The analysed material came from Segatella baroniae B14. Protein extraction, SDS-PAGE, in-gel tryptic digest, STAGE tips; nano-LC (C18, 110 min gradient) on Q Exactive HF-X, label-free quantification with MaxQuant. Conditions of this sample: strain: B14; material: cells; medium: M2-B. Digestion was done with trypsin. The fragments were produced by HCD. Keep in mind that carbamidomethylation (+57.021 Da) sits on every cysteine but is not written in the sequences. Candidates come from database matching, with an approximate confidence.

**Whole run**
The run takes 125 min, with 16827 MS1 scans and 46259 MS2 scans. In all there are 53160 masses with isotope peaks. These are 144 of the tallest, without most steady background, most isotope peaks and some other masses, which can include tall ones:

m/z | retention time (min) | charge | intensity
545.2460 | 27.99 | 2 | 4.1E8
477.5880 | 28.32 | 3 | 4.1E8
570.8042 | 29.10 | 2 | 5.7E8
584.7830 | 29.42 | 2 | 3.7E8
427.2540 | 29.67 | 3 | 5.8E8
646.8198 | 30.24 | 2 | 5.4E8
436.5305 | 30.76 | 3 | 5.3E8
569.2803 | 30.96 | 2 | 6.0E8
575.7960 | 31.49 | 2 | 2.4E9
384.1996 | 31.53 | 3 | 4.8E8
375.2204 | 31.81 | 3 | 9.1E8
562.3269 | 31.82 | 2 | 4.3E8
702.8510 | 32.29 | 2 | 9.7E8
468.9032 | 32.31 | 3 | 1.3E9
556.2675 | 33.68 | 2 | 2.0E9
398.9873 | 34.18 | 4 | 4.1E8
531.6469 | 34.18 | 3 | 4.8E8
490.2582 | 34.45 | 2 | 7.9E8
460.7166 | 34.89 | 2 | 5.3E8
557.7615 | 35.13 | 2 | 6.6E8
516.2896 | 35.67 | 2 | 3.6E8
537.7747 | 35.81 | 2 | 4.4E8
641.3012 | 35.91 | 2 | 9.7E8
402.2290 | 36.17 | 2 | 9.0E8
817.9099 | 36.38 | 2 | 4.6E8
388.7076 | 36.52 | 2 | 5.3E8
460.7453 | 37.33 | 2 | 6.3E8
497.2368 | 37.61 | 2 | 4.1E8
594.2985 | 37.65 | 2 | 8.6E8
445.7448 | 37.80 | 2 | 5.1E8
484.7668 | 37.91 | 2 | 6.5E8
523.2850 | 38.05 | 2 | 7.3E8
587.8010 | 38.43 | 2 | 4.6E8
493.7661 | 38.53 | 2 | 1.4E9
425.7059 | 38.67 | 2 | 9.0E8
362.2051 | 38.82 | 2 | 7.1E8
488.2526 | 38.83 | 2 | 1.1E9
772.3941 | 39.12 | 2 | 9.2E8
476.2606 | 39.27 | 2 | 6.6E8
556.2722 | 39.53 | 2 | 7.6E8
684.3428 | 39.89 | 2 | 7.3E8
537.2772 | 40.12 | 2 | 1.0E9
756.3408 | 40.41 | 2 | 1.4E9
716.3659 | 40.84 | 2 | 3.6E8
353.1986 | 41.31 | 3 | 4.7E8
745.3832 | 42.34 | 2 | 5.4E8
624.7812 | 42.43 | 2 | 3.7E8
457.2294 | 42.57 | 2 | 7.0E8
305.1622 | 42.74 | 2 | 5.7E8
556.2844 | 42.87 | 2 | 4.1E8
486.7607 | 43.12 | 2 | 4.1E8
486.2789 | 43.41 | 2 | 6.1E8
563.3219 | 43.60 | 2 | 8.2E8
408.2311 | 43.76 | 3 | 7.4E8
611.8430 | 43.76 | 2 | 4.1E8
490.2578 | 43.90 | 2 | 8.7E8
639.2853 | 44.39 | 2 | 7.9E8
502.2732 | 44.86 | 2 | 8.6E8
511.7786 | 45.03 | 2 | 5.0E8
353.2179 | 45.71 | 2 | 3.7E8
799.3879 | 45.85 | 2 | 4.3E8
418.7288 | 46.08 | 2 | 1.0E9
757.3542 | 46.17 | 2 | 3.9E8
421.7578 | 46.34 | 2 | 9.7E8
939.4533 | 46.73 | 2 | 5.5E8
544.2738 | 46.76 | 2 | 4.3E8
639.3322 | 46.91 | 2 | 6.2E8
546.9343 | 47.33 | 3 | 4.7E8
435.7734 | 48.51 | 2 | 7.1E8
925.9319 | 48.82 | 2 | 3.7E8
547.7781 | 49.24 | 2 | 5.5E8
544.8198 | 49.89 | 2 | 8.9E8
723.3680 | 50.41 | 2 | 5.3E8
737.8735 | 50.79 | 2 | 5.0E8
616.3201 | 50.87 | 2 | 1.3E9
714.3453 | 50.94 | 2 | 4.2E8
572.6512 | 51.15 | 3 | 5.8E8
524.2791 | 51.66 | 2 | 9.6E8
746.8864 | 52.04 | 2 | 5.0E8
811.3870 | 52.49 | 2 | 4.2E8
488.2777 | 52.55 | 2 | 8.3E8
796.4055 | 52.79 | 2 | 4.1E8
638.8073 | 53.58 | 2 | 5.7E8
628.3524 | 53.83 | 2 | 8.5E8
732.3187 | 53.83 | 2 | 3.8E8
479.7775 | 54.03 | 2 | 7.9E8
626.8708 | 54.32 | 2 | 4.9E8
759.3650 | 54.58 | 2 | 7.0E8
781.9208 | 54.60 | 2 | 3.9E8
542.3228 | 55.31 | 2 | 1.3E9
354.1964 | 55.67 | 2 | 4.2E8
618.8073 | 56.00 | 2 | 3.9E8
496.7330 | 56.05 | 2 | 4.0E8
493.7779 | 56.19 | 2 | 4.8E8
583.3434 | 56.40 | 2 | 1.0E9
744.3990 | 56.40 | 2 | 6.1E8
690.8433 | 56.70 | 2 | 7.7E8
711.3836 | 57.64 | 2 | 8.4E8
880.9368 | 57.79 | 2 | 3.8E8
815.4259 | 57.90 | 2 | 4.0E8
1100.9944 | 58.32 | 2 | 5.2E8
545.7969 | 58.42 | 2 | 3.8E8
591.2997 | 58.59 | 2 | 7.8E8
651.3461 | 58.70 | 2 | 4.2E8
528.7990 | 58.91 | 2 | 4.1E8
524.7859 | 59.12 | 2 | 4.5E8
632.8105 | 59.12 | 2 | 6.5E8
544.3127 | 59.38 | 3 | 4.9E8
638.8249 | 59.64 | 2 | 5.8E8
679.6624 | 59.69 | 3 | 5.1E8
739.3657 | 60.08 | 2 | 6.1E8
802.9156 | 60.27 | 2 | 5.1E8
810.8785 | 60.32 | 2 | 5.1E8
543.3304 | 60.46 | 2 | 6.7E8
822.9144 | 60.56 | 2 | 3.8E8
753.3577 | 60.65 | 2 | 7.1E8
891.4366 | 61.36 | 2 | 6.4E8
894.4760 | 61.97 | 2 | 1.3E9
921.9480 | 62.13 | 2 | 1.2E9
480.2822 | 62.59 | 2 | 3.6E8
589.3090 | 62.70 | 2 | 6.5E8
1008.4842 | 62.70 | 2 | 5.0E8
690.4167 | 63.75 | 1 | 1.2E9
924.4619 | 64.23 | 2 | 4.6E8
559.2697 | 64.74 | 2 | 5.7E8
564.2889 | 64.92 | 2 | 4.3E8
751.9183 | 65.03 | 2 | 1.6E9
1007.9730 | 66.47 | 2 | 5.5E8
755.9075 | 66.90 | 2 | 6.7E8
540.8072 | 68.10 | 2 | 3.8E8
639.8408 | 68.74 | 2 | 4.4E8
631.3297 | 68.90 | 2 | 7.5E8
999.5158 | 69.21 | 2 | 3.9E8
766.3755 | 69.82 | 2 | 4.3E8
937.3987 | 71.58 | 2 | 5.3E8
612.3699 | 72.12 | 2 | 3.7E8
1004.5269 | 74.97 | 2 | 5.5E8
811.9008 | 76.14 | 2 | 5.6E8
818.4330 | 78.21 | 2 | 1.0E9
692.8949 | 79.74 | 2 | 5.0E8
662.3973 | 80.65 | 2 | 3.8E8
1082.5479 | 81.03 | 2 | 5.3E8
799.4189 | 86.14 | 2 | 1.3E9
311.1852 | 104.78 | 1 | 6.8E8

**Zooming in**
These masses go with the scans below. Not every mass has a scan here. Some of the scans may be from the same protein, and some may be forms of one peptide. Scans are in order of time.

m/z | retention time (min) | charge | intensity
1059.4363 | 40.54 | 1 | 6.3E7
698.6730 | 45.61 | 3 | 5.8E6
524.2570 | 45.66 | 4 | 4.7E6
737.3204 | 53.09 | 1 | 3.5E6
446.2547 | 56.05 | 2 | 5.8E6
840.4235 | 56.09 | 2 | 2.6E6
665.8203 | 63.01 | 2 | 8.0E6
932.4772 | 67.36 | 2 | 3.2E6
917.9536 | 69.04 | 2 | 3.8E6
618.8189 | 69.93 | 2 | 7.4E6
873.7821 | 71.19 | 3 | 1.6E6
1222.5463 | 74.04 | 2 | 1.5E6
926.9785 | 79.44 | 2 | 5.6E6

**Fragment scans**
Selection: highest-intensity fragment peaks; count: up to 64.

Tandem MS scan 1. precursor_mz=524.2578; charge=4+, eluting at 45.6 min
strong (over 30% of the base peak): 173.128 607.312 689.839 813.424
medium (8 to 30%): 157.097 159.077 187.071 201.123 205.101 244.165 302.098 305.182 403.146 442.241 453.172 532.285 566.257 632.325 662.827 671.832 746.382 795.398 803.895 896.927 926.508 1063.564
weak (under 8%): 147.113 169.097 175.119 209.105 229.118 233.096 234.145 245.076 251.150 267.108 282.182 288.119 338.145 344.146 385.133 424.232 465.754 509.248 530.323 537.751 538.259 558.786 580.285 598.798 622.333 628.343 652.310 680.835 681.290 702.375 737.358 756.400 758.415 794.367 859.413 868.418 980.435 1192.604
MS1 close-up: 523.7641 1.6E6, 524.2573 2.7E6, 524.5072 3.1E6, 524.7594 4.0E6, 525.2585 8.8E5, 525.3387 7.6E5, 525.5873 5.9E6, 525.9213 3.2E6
Leading candidate: TVTGEDIDAEHLGGASVHASK
Certainty: 99%
Other possibilities: nothing close
Source protein: Propionyl-CoA carboxylase beta chain (PBR_1932, D8DWA4, Segatella baroniae)
Peak labels:
- 147.113: y(1)
- 234.145: y(2)
- 305.182: y(3)
- 442.241: y(4)
- 628.343: y(6)
- 756.400: y(8)
- 813.424: y(9)
- 926.508: y(10)
- 1063.564: y(11)
- 532.285: y(11)(2+)
- 1192.604: y(12)
- 632.325: y(13)(2+)
- 689.839: y(14)(2+)
- 746.382: y(15)(2+)
- 803.895: y(16)(2+)
- 868.418: y(17)(2+)
- 896.927: y(18)(2+)
- 201.123: b(2)
- 424.232: y(4)-18
- 680.835: y(14)-18(2+)
- 859.413: y(17)-18(2+)
- 173.128: a(2)
- 159.077: internal-TG
- 187.071: internal-GE
- 209.105: internal-HA
- 229.118: internal-DI
- 245.076: internal-ED
- 251.150: internal-HL
- 267.108: internal-EH
- 288.119: internal-TGE
- 302.098: internal-GED
- 338.145: internal-AEH
- 344.146: internal-DID
- 403.146: internal-TGED
- 453.172: internal-DAEH

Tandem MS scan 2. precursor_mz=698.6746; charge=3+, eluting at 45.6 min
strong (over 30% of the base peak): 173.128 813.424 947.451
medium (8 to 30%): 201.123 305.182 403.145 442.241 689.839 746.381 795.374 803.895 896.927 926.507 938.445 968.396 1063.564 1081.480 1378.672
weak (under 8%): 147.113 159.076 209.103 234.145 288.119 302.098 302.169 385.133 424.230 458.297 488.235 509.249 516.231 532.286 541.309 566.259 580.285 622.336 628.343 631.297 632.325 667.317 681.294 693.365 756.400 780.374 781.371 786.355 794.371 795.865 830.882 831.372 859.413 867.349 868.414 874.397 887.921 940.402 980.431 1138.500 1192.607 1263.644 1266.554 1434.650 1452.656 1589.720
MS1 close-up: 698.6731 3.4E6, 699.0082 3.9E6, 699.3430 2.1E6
Same neutral mass as scan 1, in a different charge state and at about the same time. Shared peaks include that scan's y(11)(2+), y(12), y(13)(2+), y(14)(2+), y(15)(2+), y(16)(2+), y(17)(2+) and y(18)(2+).
Leading candidate: TVTGEDIDAEHLGGASVHASK
Certainty: 99%
Other possibilities: nothing close
Source protein: Propionyl-CoA carboxylase beta chain (PBR_1932, D8DWA4, Segatella baroniae)
Peak labels:
- 147.113: y(1)
- 234.145: y(2)
- 305.182: y(3)
- 442.241: y(4)
- 541.309: y(5)
- 628.343: y(6)
- 756.400: y(8)
- 813.424: y(9)
- 926.507: y(10)
- 1063.564: y(11)
- 532.286: y(11)(2+)
- 1192.607: y(12)
- 1263.644: y(13)
- 632.325: y(13)(2+)
- 1378.672: y(14)
- 689.839: y(14)(2+)
- 746.381: y(15)(2+)
- 803.895: y(16)(2+)
- 868.414: y(17)(2+)
- 896.927: y(18)(2+)
- 947.451: y(19)(2+)
- 201.123: b(2)
- 302.169: b(3)
- 488.235: b(5)
- 831.372: b(8)
- 424.230: y(4)-18
- 795.374: y(16)-17(2+)
- 859.413: y(17)-18(2+)
- 887.921: y(18)-18(2+)
- 938.445: y(19)-18(2+)
- 173.128: a(2)
- 159.076: internal-TG
- 209.103: internal-HA
- 288.119: internal-TGE
- 302.098: internal-GED
- 403.145: internal-TGED

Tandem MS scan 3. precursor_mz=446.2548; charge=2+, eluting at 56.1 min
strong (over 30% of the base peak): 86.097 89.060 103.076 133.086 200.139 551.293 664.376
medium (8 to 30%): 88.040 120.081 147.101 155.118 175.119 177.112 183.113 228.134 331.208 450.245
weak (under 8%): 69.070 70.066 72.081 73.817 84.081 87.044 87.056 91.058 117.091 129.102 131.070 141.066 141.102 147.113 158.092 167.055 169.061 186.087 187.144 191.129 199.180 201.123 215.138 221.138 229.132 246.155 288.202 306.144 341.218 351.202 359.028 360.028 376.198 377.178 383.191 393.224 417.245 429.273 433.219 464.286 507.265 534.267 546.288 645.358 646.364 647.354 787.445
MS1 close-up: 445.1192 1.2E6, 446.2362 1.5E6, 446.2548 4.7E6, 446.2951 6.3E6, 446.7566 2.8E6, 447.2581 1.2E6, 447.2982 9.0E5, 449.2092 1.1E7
Leading candidate: NIITGFAR
Certainty: 99%
Other possibilities: nothing close
Source protein: Propionyl-CoA carboxylase beta chain (PBR_1932, D8DWA4, Segatella baroniae)
Peak labels:
- 175.119: y(1)
- 246.155: y(2)
- 393.224: y(3)
- 450.245: y(4)
- 551.293: y(5)
- 664.376: y(6)
- 228.134: b(2)
- 341.218: b(3)
- 158.092: y(1)-17
- 229.132: y(2)-17
- 376.198: y(3)-17
- 433.219: y(4)-17
- 534.267: y(5)-17
- 647.354: y(6)-17
- 87.056: a(1)
- 200.139: a(2)
- 187.144: internal-IT-28
- 215.138: internal-IT
- 306.144: internal-TGF
- 86.097: L/I immonium
- 120.081: F immonium

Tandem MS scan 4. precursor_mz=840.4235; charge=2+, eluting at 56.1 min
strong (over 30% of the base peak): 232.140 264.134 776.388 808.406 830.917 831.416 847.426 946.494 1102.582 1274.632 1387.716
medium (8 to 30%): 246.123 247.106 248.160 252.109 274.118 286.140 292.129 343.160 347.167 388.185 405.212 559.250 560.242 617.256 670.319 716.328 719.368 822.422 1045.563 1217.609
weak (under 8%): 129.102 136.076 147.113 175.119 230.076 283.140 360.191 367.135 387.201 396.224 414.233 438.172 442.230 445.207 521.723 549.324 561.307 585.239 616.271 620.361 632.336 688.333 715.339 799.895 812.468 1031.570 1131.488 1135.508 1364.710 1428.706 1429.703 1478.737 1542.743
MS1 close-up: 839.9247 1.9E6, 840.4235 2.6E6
Leading candidate: QYLGDGVVAGSATIDGR isolated at M+1
Certainty: 99%
Other possibilities: nothing close
Source protein: Propionyl-CoA carboxylase beta chain (PBR_1932, D8DWA4, Segatella baroniae)
Peak labels:
- 175.119: y(1)
- 232.140: y(2)
- 347.167: y(3)
- 632.336: y(6)
- 719.368: y(7)
- 776.388: y(8)
- 847.426: y(9)
- 946.494: y(10)
- 1045.563: y(11)
- 1102.582: y(12)
- 1217.609: y(13)
- 1274.632: y(14)
- 1387.716: y(15)
- 292.129: b(2)
- 405.212: b(3)
- 274.118: b(2)-18
- 387.201: b(3)-18
- 388.185: b(3)-17
- 445.207: b(4)-17
- 559.250: b(5)-18
- 616.271: b(6)-18
- 617.256: b(6)-17
- 715.339: b(7)-18
- 716.328: b(7)-17
- 1429.703: b(15)-18
- 264.134: a(2)
- 830.917: prec-18(2+)
- 831.416: prec-17(2+)
- 230.076: internal-GDG
- 286.140: internal-LGD
- 343.160: internal-LGDG
- 136.076: Y immonium

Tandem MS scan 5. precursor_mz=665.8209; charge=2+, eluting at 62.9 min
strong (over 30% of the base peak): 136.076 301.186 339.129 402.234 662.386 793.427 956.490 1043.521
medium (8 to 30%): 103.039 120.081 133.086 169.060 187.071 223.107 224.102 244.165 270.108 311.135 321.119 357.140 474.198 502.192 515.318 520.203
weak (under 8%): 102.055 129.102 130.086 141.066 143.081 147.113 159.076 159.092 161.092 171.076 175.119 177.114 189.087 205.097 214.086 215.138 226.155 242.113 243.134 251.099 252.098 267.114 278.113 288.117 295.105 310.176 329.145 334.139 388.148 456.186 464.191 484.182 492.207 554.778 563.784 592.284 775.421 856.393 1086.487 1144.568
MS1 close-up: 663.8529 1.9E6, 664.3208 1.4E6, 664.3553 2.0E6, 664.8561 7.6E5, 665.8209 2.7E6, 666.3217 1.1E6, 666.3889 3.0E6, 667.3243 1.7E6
Leading candidate: EGTSYMFLTGPK
Certainty: 99%
Other possibilities: nothing close
Source protein: Propionyl-CoA carboxylase beta chain (PBR_1932, D8DWA4, Segatella baroniae)
Peak labels:
- 147.113: y(1)
- 244.165: y(2)
- 301.186: y(3)
- 402.234: y(4)
- 515.318: y(5)
- 662.386: y(6)
- 793.427: y(7)
- 956.490: y(8)
- 1043.521: y(9)
- 1144.568: y(10)
- 187.071: b(2)
- 288.117: b(3)
- 129.102: y(1)-18
- 130.086: y(1)-17
- 226.155: y(2)-18
- 775.421: y(7)-18
- 563.784: y(10)-18(2+)
- 169.060: b(2)-18
- 270.108: b(3)-18
- 357.140: b(4)-18
- 520.203: b(5)-18
- 102.055: a(1)
- 159.076: a(2)
- 161.092: internal-TS-28
- 171.076: internal-TS-18
- 189.087: internal-TS
- 215.138: internal-LT
- 120.081: F immonium
- 136.076: Y immonium

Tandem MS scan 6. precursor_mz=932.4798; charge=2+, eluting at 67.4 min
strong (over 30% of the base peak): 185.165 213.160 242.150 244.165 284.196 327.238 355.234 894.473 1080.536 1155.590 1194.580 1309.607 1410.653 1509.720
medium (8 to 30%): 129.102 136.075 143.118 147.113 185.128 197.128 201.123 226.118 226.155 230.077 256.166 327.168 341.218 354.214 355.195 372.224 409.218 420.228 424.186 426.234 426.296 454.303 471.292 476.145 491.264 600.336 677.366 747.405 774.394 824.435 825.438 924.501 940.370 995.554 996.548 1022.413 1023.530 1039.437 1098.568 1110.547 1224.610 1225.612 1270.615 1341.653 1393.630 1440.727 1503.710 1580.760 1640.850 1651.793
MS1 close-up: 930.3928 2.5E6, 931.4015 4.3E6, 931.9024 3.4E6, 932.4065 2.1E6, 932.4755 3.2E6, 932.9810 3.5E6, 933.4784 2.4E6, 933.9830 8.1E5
Leading candidate: VIAAVTDNGEFFEVQPK
Certainty: 99%
Other possibilities: nothing close
Source protein: Propionyl-CoA carboxylase beta chain (PBR_1932, D8DWA4, Segatella baroniae)
Peak labels:
- 147.113: y(1)
- 244.165: y(2)
- 372.224: y(3)
- 471.292: y(4)
- 600.336: y(5)
- 747.405: y(6)
- 894.473: y(7)
- 1080.536: y(9)
- 1194.580: y(10)
- 1309.607: y(11)
- 1410.653: y(12)
- 1509.720: y(13)
- 1580.760: y(14)
- 1651.793: y(15)
- 213.160: b(2)
- 284.196: b(3)
- 355.234: b(4)
- 454.303: b(5)
- 129.102: y(1)-18
- 226.155: y(2)-18
- 354.214: y(3)-18
- 355.195: y(3)-17
- 1393.630: y(12)-17
- 185.165: a(2)
- 327.238: a(4)
- 185.128: internal-IA
- 201.123: internal-VT
- 226.118: internal-QP
- 230.077: internal-DN
- 242.150: internal-AAV
- 256.166: internal-IAA
- 424.186: internal-EFF

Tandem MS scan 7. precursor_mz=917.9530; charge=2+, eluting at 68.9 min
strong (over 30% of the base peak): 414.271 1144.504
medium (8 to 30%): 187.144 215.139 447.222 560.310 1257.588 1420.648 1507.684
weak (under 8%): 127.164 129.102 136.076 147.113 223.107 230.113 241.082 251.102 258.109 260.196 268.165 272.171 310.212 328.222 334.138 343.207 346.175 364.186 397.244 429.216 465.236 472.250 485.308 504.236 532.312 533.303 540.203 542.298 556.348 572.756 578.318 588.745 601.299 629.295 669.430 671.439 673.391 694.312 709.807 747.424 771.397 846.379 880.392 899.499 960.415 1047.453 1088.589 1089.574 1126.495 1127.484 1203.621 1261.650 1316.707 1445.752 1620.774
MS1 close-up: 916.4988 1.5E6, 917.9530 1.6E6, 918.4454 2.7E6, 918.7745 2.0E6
Leading candidate: TLLSYLPSNNMEEAPR
Certainty: 99%
Other possibilities: nothing close
Source protein: Propionyl-CoA carboxylase beta chain (PBR_1932, D8DWA4, Segatella baroniae)
Peak labels:
- 272.171: y(2)
- 343.207: y(3)
- 472.250: y(4)
- 601.299: y(5)
- 846.379: y(7)
- 960.415: y(8)
- 1047.453: y(9)
- 1144.504: y(10)
- 572.756: y(10)(2+)
- 1257.588: y(11)
- 629.295: y(11)(2+)
- 1420.648: y(12)
- 1507.684: y(13)
- 1620.774: y(14)
- 215.139: b(2)
- 328.222: b(3)
- 578.318: b(5)
- 1126.495: y(10)-18
- 1127.484: y(10)-17
- 310.212: b(3)-18
- 397.244: b(4)-18
- 560.310: b(5)-18
- 673.391: b(6)-18
- 187.144: a(2)
- 223.107: internal-SY-28
- 251.102: internal-SY
- 346.175: internal-LSY-18
- 364.186: internal-LSY
- 136.076: Y immonium
Probable co-eluting peptide: QEGNQWGAEHGIEIDGNGISSAEILK (3+), giving y(1) 147.113, b(2) 258.109, y(2) 260.196, y(7) 747.424, y(11) 1088.589, y(12) 1203.621, y(13) 1316.707, y(14) 1445.752

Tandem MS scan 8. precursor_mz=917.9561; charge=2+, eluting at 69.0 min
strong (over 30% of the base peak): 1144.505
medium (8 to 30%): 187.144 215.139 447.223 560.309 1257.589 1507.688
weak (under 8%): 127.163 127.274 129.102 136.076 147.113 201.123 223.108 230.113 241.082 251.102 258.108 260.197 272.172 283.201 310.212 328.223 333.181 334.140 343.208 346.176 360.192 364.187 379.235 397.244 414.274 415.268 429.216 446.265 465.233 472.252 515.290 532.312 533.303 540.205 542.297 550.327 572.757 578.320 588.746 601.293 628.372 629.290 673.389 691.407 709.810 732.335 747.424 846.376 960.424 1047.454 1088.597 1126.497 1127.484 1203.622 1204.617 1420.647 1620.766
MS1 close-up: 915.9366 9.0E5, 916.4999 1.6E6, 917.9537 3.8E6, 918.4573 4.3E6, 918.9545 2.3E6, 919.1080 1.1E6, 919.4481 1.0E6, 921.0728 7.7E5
The same precursor as scan 7 and at about the same time. Shared peaks include scan 7's y(8), y(9), y(10), y(10)(2+), y(11), y(12), y(13) and y(14).
Leading candidate: TLLSYLPSNNMEEAPR
Certainty: 99%
Other possibilities: nothing close
Source protein: Propionyl-CoA carboxylase beta chain (PBR_1932, D8DWA4, Segatella baroniae)
Peak labels:
- 272.172: y(2)
- 343.208: y(3)
- 472.252: y(4)
- 601.293: y(5)
- 732.335: y(6)
- 846.376: y(7)
- 960.424: y(8)
- 1047.454: y(9)
- 1144.505: y(10)
- 572.757: y(10)(2+)
- 1257.589: y(11)
- 1420.647: y(12)
- 1507.688: y(13)
- 1620.766: y(14)
- 215.139: b(2)
- 328.223: b(3)
- 578.320: b(5)
- 691.407: b(6)
- 1126.497: y(10)-18
- 1127.484: y(10)-17
- 310.212: b(3)-18
- 397.244: b(4)-18
- 560.309: b(5)-18
- 673.389: b(6)-18
- 187.144: a(2)
- 550.327: a(5)
- 201.123: internal-LS
- 223.108: internal-SY-28
- 251.102: internal-SY
- 346.176: internal-LSY-18
- 364.187: internal-LSY
- 136.076: Y immonium

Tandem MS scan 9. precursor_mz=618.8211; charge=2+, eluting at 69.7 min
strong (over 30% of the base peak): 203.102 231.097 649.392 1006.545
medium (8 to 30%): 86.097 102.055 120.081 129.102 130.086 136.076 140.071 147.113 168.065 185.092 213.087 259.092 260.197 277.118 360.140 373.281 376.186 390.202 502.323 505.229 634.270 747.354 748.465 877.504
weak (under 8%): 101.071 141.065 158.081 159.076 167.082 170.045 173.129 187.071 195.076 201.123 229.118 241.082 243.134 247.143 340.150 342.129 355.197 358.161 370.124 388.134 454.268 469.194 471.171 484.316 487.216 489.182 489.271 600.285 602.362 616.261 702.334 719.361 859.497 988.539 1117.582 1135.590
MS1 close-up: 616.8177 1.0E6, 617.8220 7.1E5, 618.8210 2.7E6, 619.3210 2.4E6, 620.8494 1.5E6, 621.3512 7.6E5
Leading candidate: TEEEVFELIK
Certainty: 99%
Other possibilities: nothing close
Source protein: Propionyl-CoA carboxylase beta chain (PBR_1932, D8DWA4, Segatella baroniae)
Peak labels:
- 147.113: y(1)
- 260.197: y(2)
- 373.281: y(3)
- 502.323: y(4)
- 649.392: y(5)
- 748.465: y(6)
- 877.504: y(7)
- 1006.545: y(8)
- 1135.590: y(9)
- 231.097: b(2)
- 360.140: b(3)
- 489.182: b(4)
- 129.102: y(1)-18
- 130.086: y(1)-17
- 484.316: y(4)-18
- 859.497: y(7)-18
- 988.539: y(8)-18
- 1117.582: y(9)-18
- 213.087: b(2)-18
- 342.129: b(3)-18
- 471.171: b(4)-18
- 203.102: a(2)
- 201.123: internal-EV-28
- 229.118: internal-EV
- 241.082: internal-EE-18
- 243.134: internal-EL
- 247.143: internal-VF
- 259.092: internal-EE
- 277.118: internal-FE
- 340.150: internal-EEV-18
- 358.161: internal-EEV
- 370.124: internal-EEE-18
- 376.186: internal-EVF
- 388.134: internal-EEE
- 390.202: internal-FEL
- 489.271: internal-VFEL
- 505.229: internal-EEVF
- 86.097: L/I immonium
- 102.055: E immonium
- 120.081: F immonium

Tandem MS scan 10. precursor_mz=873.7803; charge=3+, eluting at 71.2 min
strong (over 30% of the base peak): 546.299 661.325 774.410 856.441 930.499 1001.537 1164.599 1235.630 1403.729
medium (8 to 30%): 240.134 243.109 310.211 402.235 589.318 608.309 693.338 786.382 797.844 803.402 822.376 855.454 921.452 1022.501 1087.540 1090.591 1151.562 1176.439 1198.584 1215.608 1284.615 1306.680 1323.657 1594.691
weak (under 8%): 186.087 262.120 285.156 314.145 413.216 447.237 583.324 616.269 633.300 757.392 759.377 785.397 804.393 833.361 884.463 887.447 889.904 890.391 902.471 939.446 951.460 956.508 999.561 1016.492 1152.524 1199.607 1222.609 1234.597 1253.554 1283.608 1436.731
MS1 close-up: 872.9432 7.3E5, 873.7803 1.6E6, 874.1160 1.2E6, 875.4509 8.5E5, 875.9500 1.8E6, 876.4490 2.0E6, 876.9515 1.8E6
Leading candidate: FNGQSVGIVANQPAAYAGVLDVNASR isolated at M+1
Certainty: 99%
Other possibilities: nothing close
Source protein: Propionyl-CoA carboxylase beta chain (PBR_1932, D8DWA4, Segatella baroniae)
Peak labels:
- 546.299: y(5)
- 661.325: y(6)
- 774.410: y(7)
- 930.499: y(9)
- 1001.537: y(10)
- 1164.599: y(11)
- 1235.630: y(12)
- 1306.680: y(13)
- 1403.729: y(14)
- 262.120: b(2)
- 633.300: b(6)
- 803.402: b(8)
- 902.471: b(9)
- 1087.540: b(11)
- 1215.608: b(12)
- 757.392: y(7)-17
- 856.441: y(8)-17
- 956.508: y(19)-17(2+)
- 616.269: b(6)-17
- 785.397: b(8)-18
- 786.382: b(8)-17
- 884.463: b(9)-18
- 1198.584: b(12)-17
- 1436.731: b(15)-18
- 186.087: internal-GQ
- 240.134: internal-PAA
- 243.109: internal-NQ
- 285.156: internal-VAN
- 314.145: internal-ANQ
- 413.216: internal-VANQ

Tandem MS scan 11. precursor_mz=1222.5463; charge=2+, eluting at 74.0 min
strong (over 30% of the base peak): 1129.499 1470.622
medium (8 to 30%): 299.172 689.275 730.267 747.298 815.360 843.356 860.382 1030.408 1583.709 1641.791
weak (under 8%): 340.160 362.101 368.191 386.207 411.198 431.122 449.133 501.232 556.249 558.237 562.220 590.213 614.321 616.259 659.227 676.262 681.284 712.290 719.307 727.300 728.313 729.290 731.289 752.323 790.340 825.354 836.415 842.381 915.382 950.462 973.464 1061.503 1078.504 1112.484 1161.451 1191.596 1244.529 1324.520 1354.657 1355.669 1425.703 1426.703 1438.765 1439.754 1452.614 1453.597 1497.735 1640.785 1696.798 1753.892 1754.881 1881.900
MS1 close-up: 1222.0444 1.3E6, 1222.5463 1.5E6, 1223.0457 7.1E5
Leading candidate: MDDSLNAIIPEDPNQAYDMYK isolated at M+1
Certainty: 99%
Other possibilities: nothing close
Source protein: Propionyl-CoA carboxylase beta chain (PBR_1932, D8DWA4, Segatella baroniae)
Peak labels:
- 556.249: y(4)
- 719.307: y(5)
- 790.340: y(6)
- 1129.499: y(9)
- 1244.529: y(10)
- 1470.622: y(12)
- 1583.709: y(13)
- 1696.798: y(14)
- 362.101: b(3)
- 449.133: b(4)
- 562.220: b(5)
- 676.262: b(6)
- 747.298: b(7)
- 860.382: b(8)
- 973.464: b(9)
- 1112.484: y(9)-17
- 1452.614: y(12)-18
- 1453.597: y(12)-17
- 727.300: y(12)-17(2+)
- 431.122: b(4)-18
- 659.227: b(6)-17
- 729.290: b(7)-18
- 730.267: b(7)-17
- 842.381: b(8)-18
- 843.356: b(8)-17
- 299.172: internal-LNA
- 340.160: internal-PNQ
- 386.207: internal-SLNA
- 411.198: internal-PNQA
- 681.284: internal-PEDPNQ

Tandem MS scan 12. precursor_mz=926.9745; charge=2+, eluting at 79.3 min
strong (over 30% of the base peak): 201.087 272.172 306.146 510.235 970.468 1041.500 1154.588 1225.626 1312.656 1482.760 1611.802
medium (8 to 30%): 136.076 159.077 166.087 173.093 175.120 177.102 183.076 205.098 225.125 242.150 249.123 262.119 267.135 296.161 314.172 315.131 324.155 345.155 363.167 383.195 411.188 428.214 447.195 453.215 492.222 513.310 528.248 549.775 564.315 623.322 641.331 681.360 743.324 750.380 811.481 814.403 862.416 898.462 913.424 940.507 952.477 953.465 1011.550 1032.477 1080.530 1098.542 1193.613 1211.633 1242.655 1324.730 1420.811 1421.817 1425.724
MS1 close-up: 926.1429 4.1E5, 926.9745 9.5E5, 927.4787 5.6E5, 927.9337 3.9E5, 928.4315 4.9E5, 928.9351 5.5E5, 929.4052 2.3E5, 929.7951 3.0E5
Leading candidate: IQEGISALAGYGELFER
Certainty: 99%
Other possibilities: nothing close
Source protein: Propionyl-CoA carboxylase beta chain (PBR_1932, D8DWA4, Segatella baroniae)
Peak labels:
- 175.120: y(1)
- 564.315: y(4)
- 750.380: y(6)
- 970.468: y(8)
- 1041.500: y(9)
- 1154.588: y(10)
- 1225.626: y(11)
- 1312.656: y(12)
- 1482.760: y(14)
- 1611.802: y(15)
- 242.150: b(2)
- 428.214: b(4)
- 940.507: b(10)
- 225.125: b(2)-17
- 411.188: b(4)-17
- 681.360: b(7)-18
- 159.077: internal-SA
- 315.131: internal-QEG
- 136.076: Y immonium

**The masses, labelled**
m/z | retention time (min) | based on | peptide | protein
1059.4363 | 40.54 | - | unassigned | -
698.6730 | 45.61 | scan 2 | TVTGEDIDAEHLGGASVHASK | Propionyl-CoA carboxylase beta chain (D8DWA4)
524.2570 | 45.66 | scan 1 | TVTGEDIDAEHLGGASVHASK | Propionyl-CoA carboxylase beta chain (D8DWA4)
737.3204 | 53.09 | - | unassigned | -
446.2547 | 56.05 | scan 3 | NIITGFAR | Propionyl-CoA carboxylase beta chain (D8DWA4)
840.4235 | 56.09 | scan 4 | QYLGDGVVAGSATIDGR isolated at M+1 | Propionyl-CoA carboxylase beta chain (D8DWA4)
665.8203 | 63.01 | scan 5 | EGTSYMFLTGPK | Propionyl-CoA carboxylase beta chain (D8DWA4)
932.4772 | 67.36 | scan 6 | VIAAVTDNGEFFEVQPK | Propionyl-CoA carboxylase beta chain (D8DWA4)
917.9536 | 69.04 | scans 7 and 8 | TLLSYLPSNNMEEAPR | Propionyl-CoA carboxylase beta chain (D8DWA4)
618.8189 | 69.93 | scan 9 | TEEEVFELIK | Propionyl-CoA carboxylase beta chain (D8DWA4)
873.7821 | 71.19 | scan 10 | FNGQSVGIVANQPAAYAGVLDVNASR isolated at M+1 | Propionyl-CoA carboxylase beta chain (D8DWA4)
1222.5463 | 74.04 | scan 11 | MDDSLNAIIPEDPNQAYDMYK isolated at M+1 | Propionyl-CoA carboxylase beta chain (D8DWA4)
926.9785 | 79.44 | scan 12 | IQEGISALAGYGELFER | Propionyl-CoA carboxylase beta chain (D8DWA4)

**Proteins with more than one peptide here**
- Scans 1, 2, 3, 4, 5, 6, 7, 8, 9, 10, 11 and 12: 10 peptides of Propionyl-CoA carboxylase beta chain (PBR_1932, D8DWA4, Segatella baroniae). These scans cover residues 71-87, 136-152, 188-199, 203-223, 233-258, 268-305 and 309-342 of its 521 residues.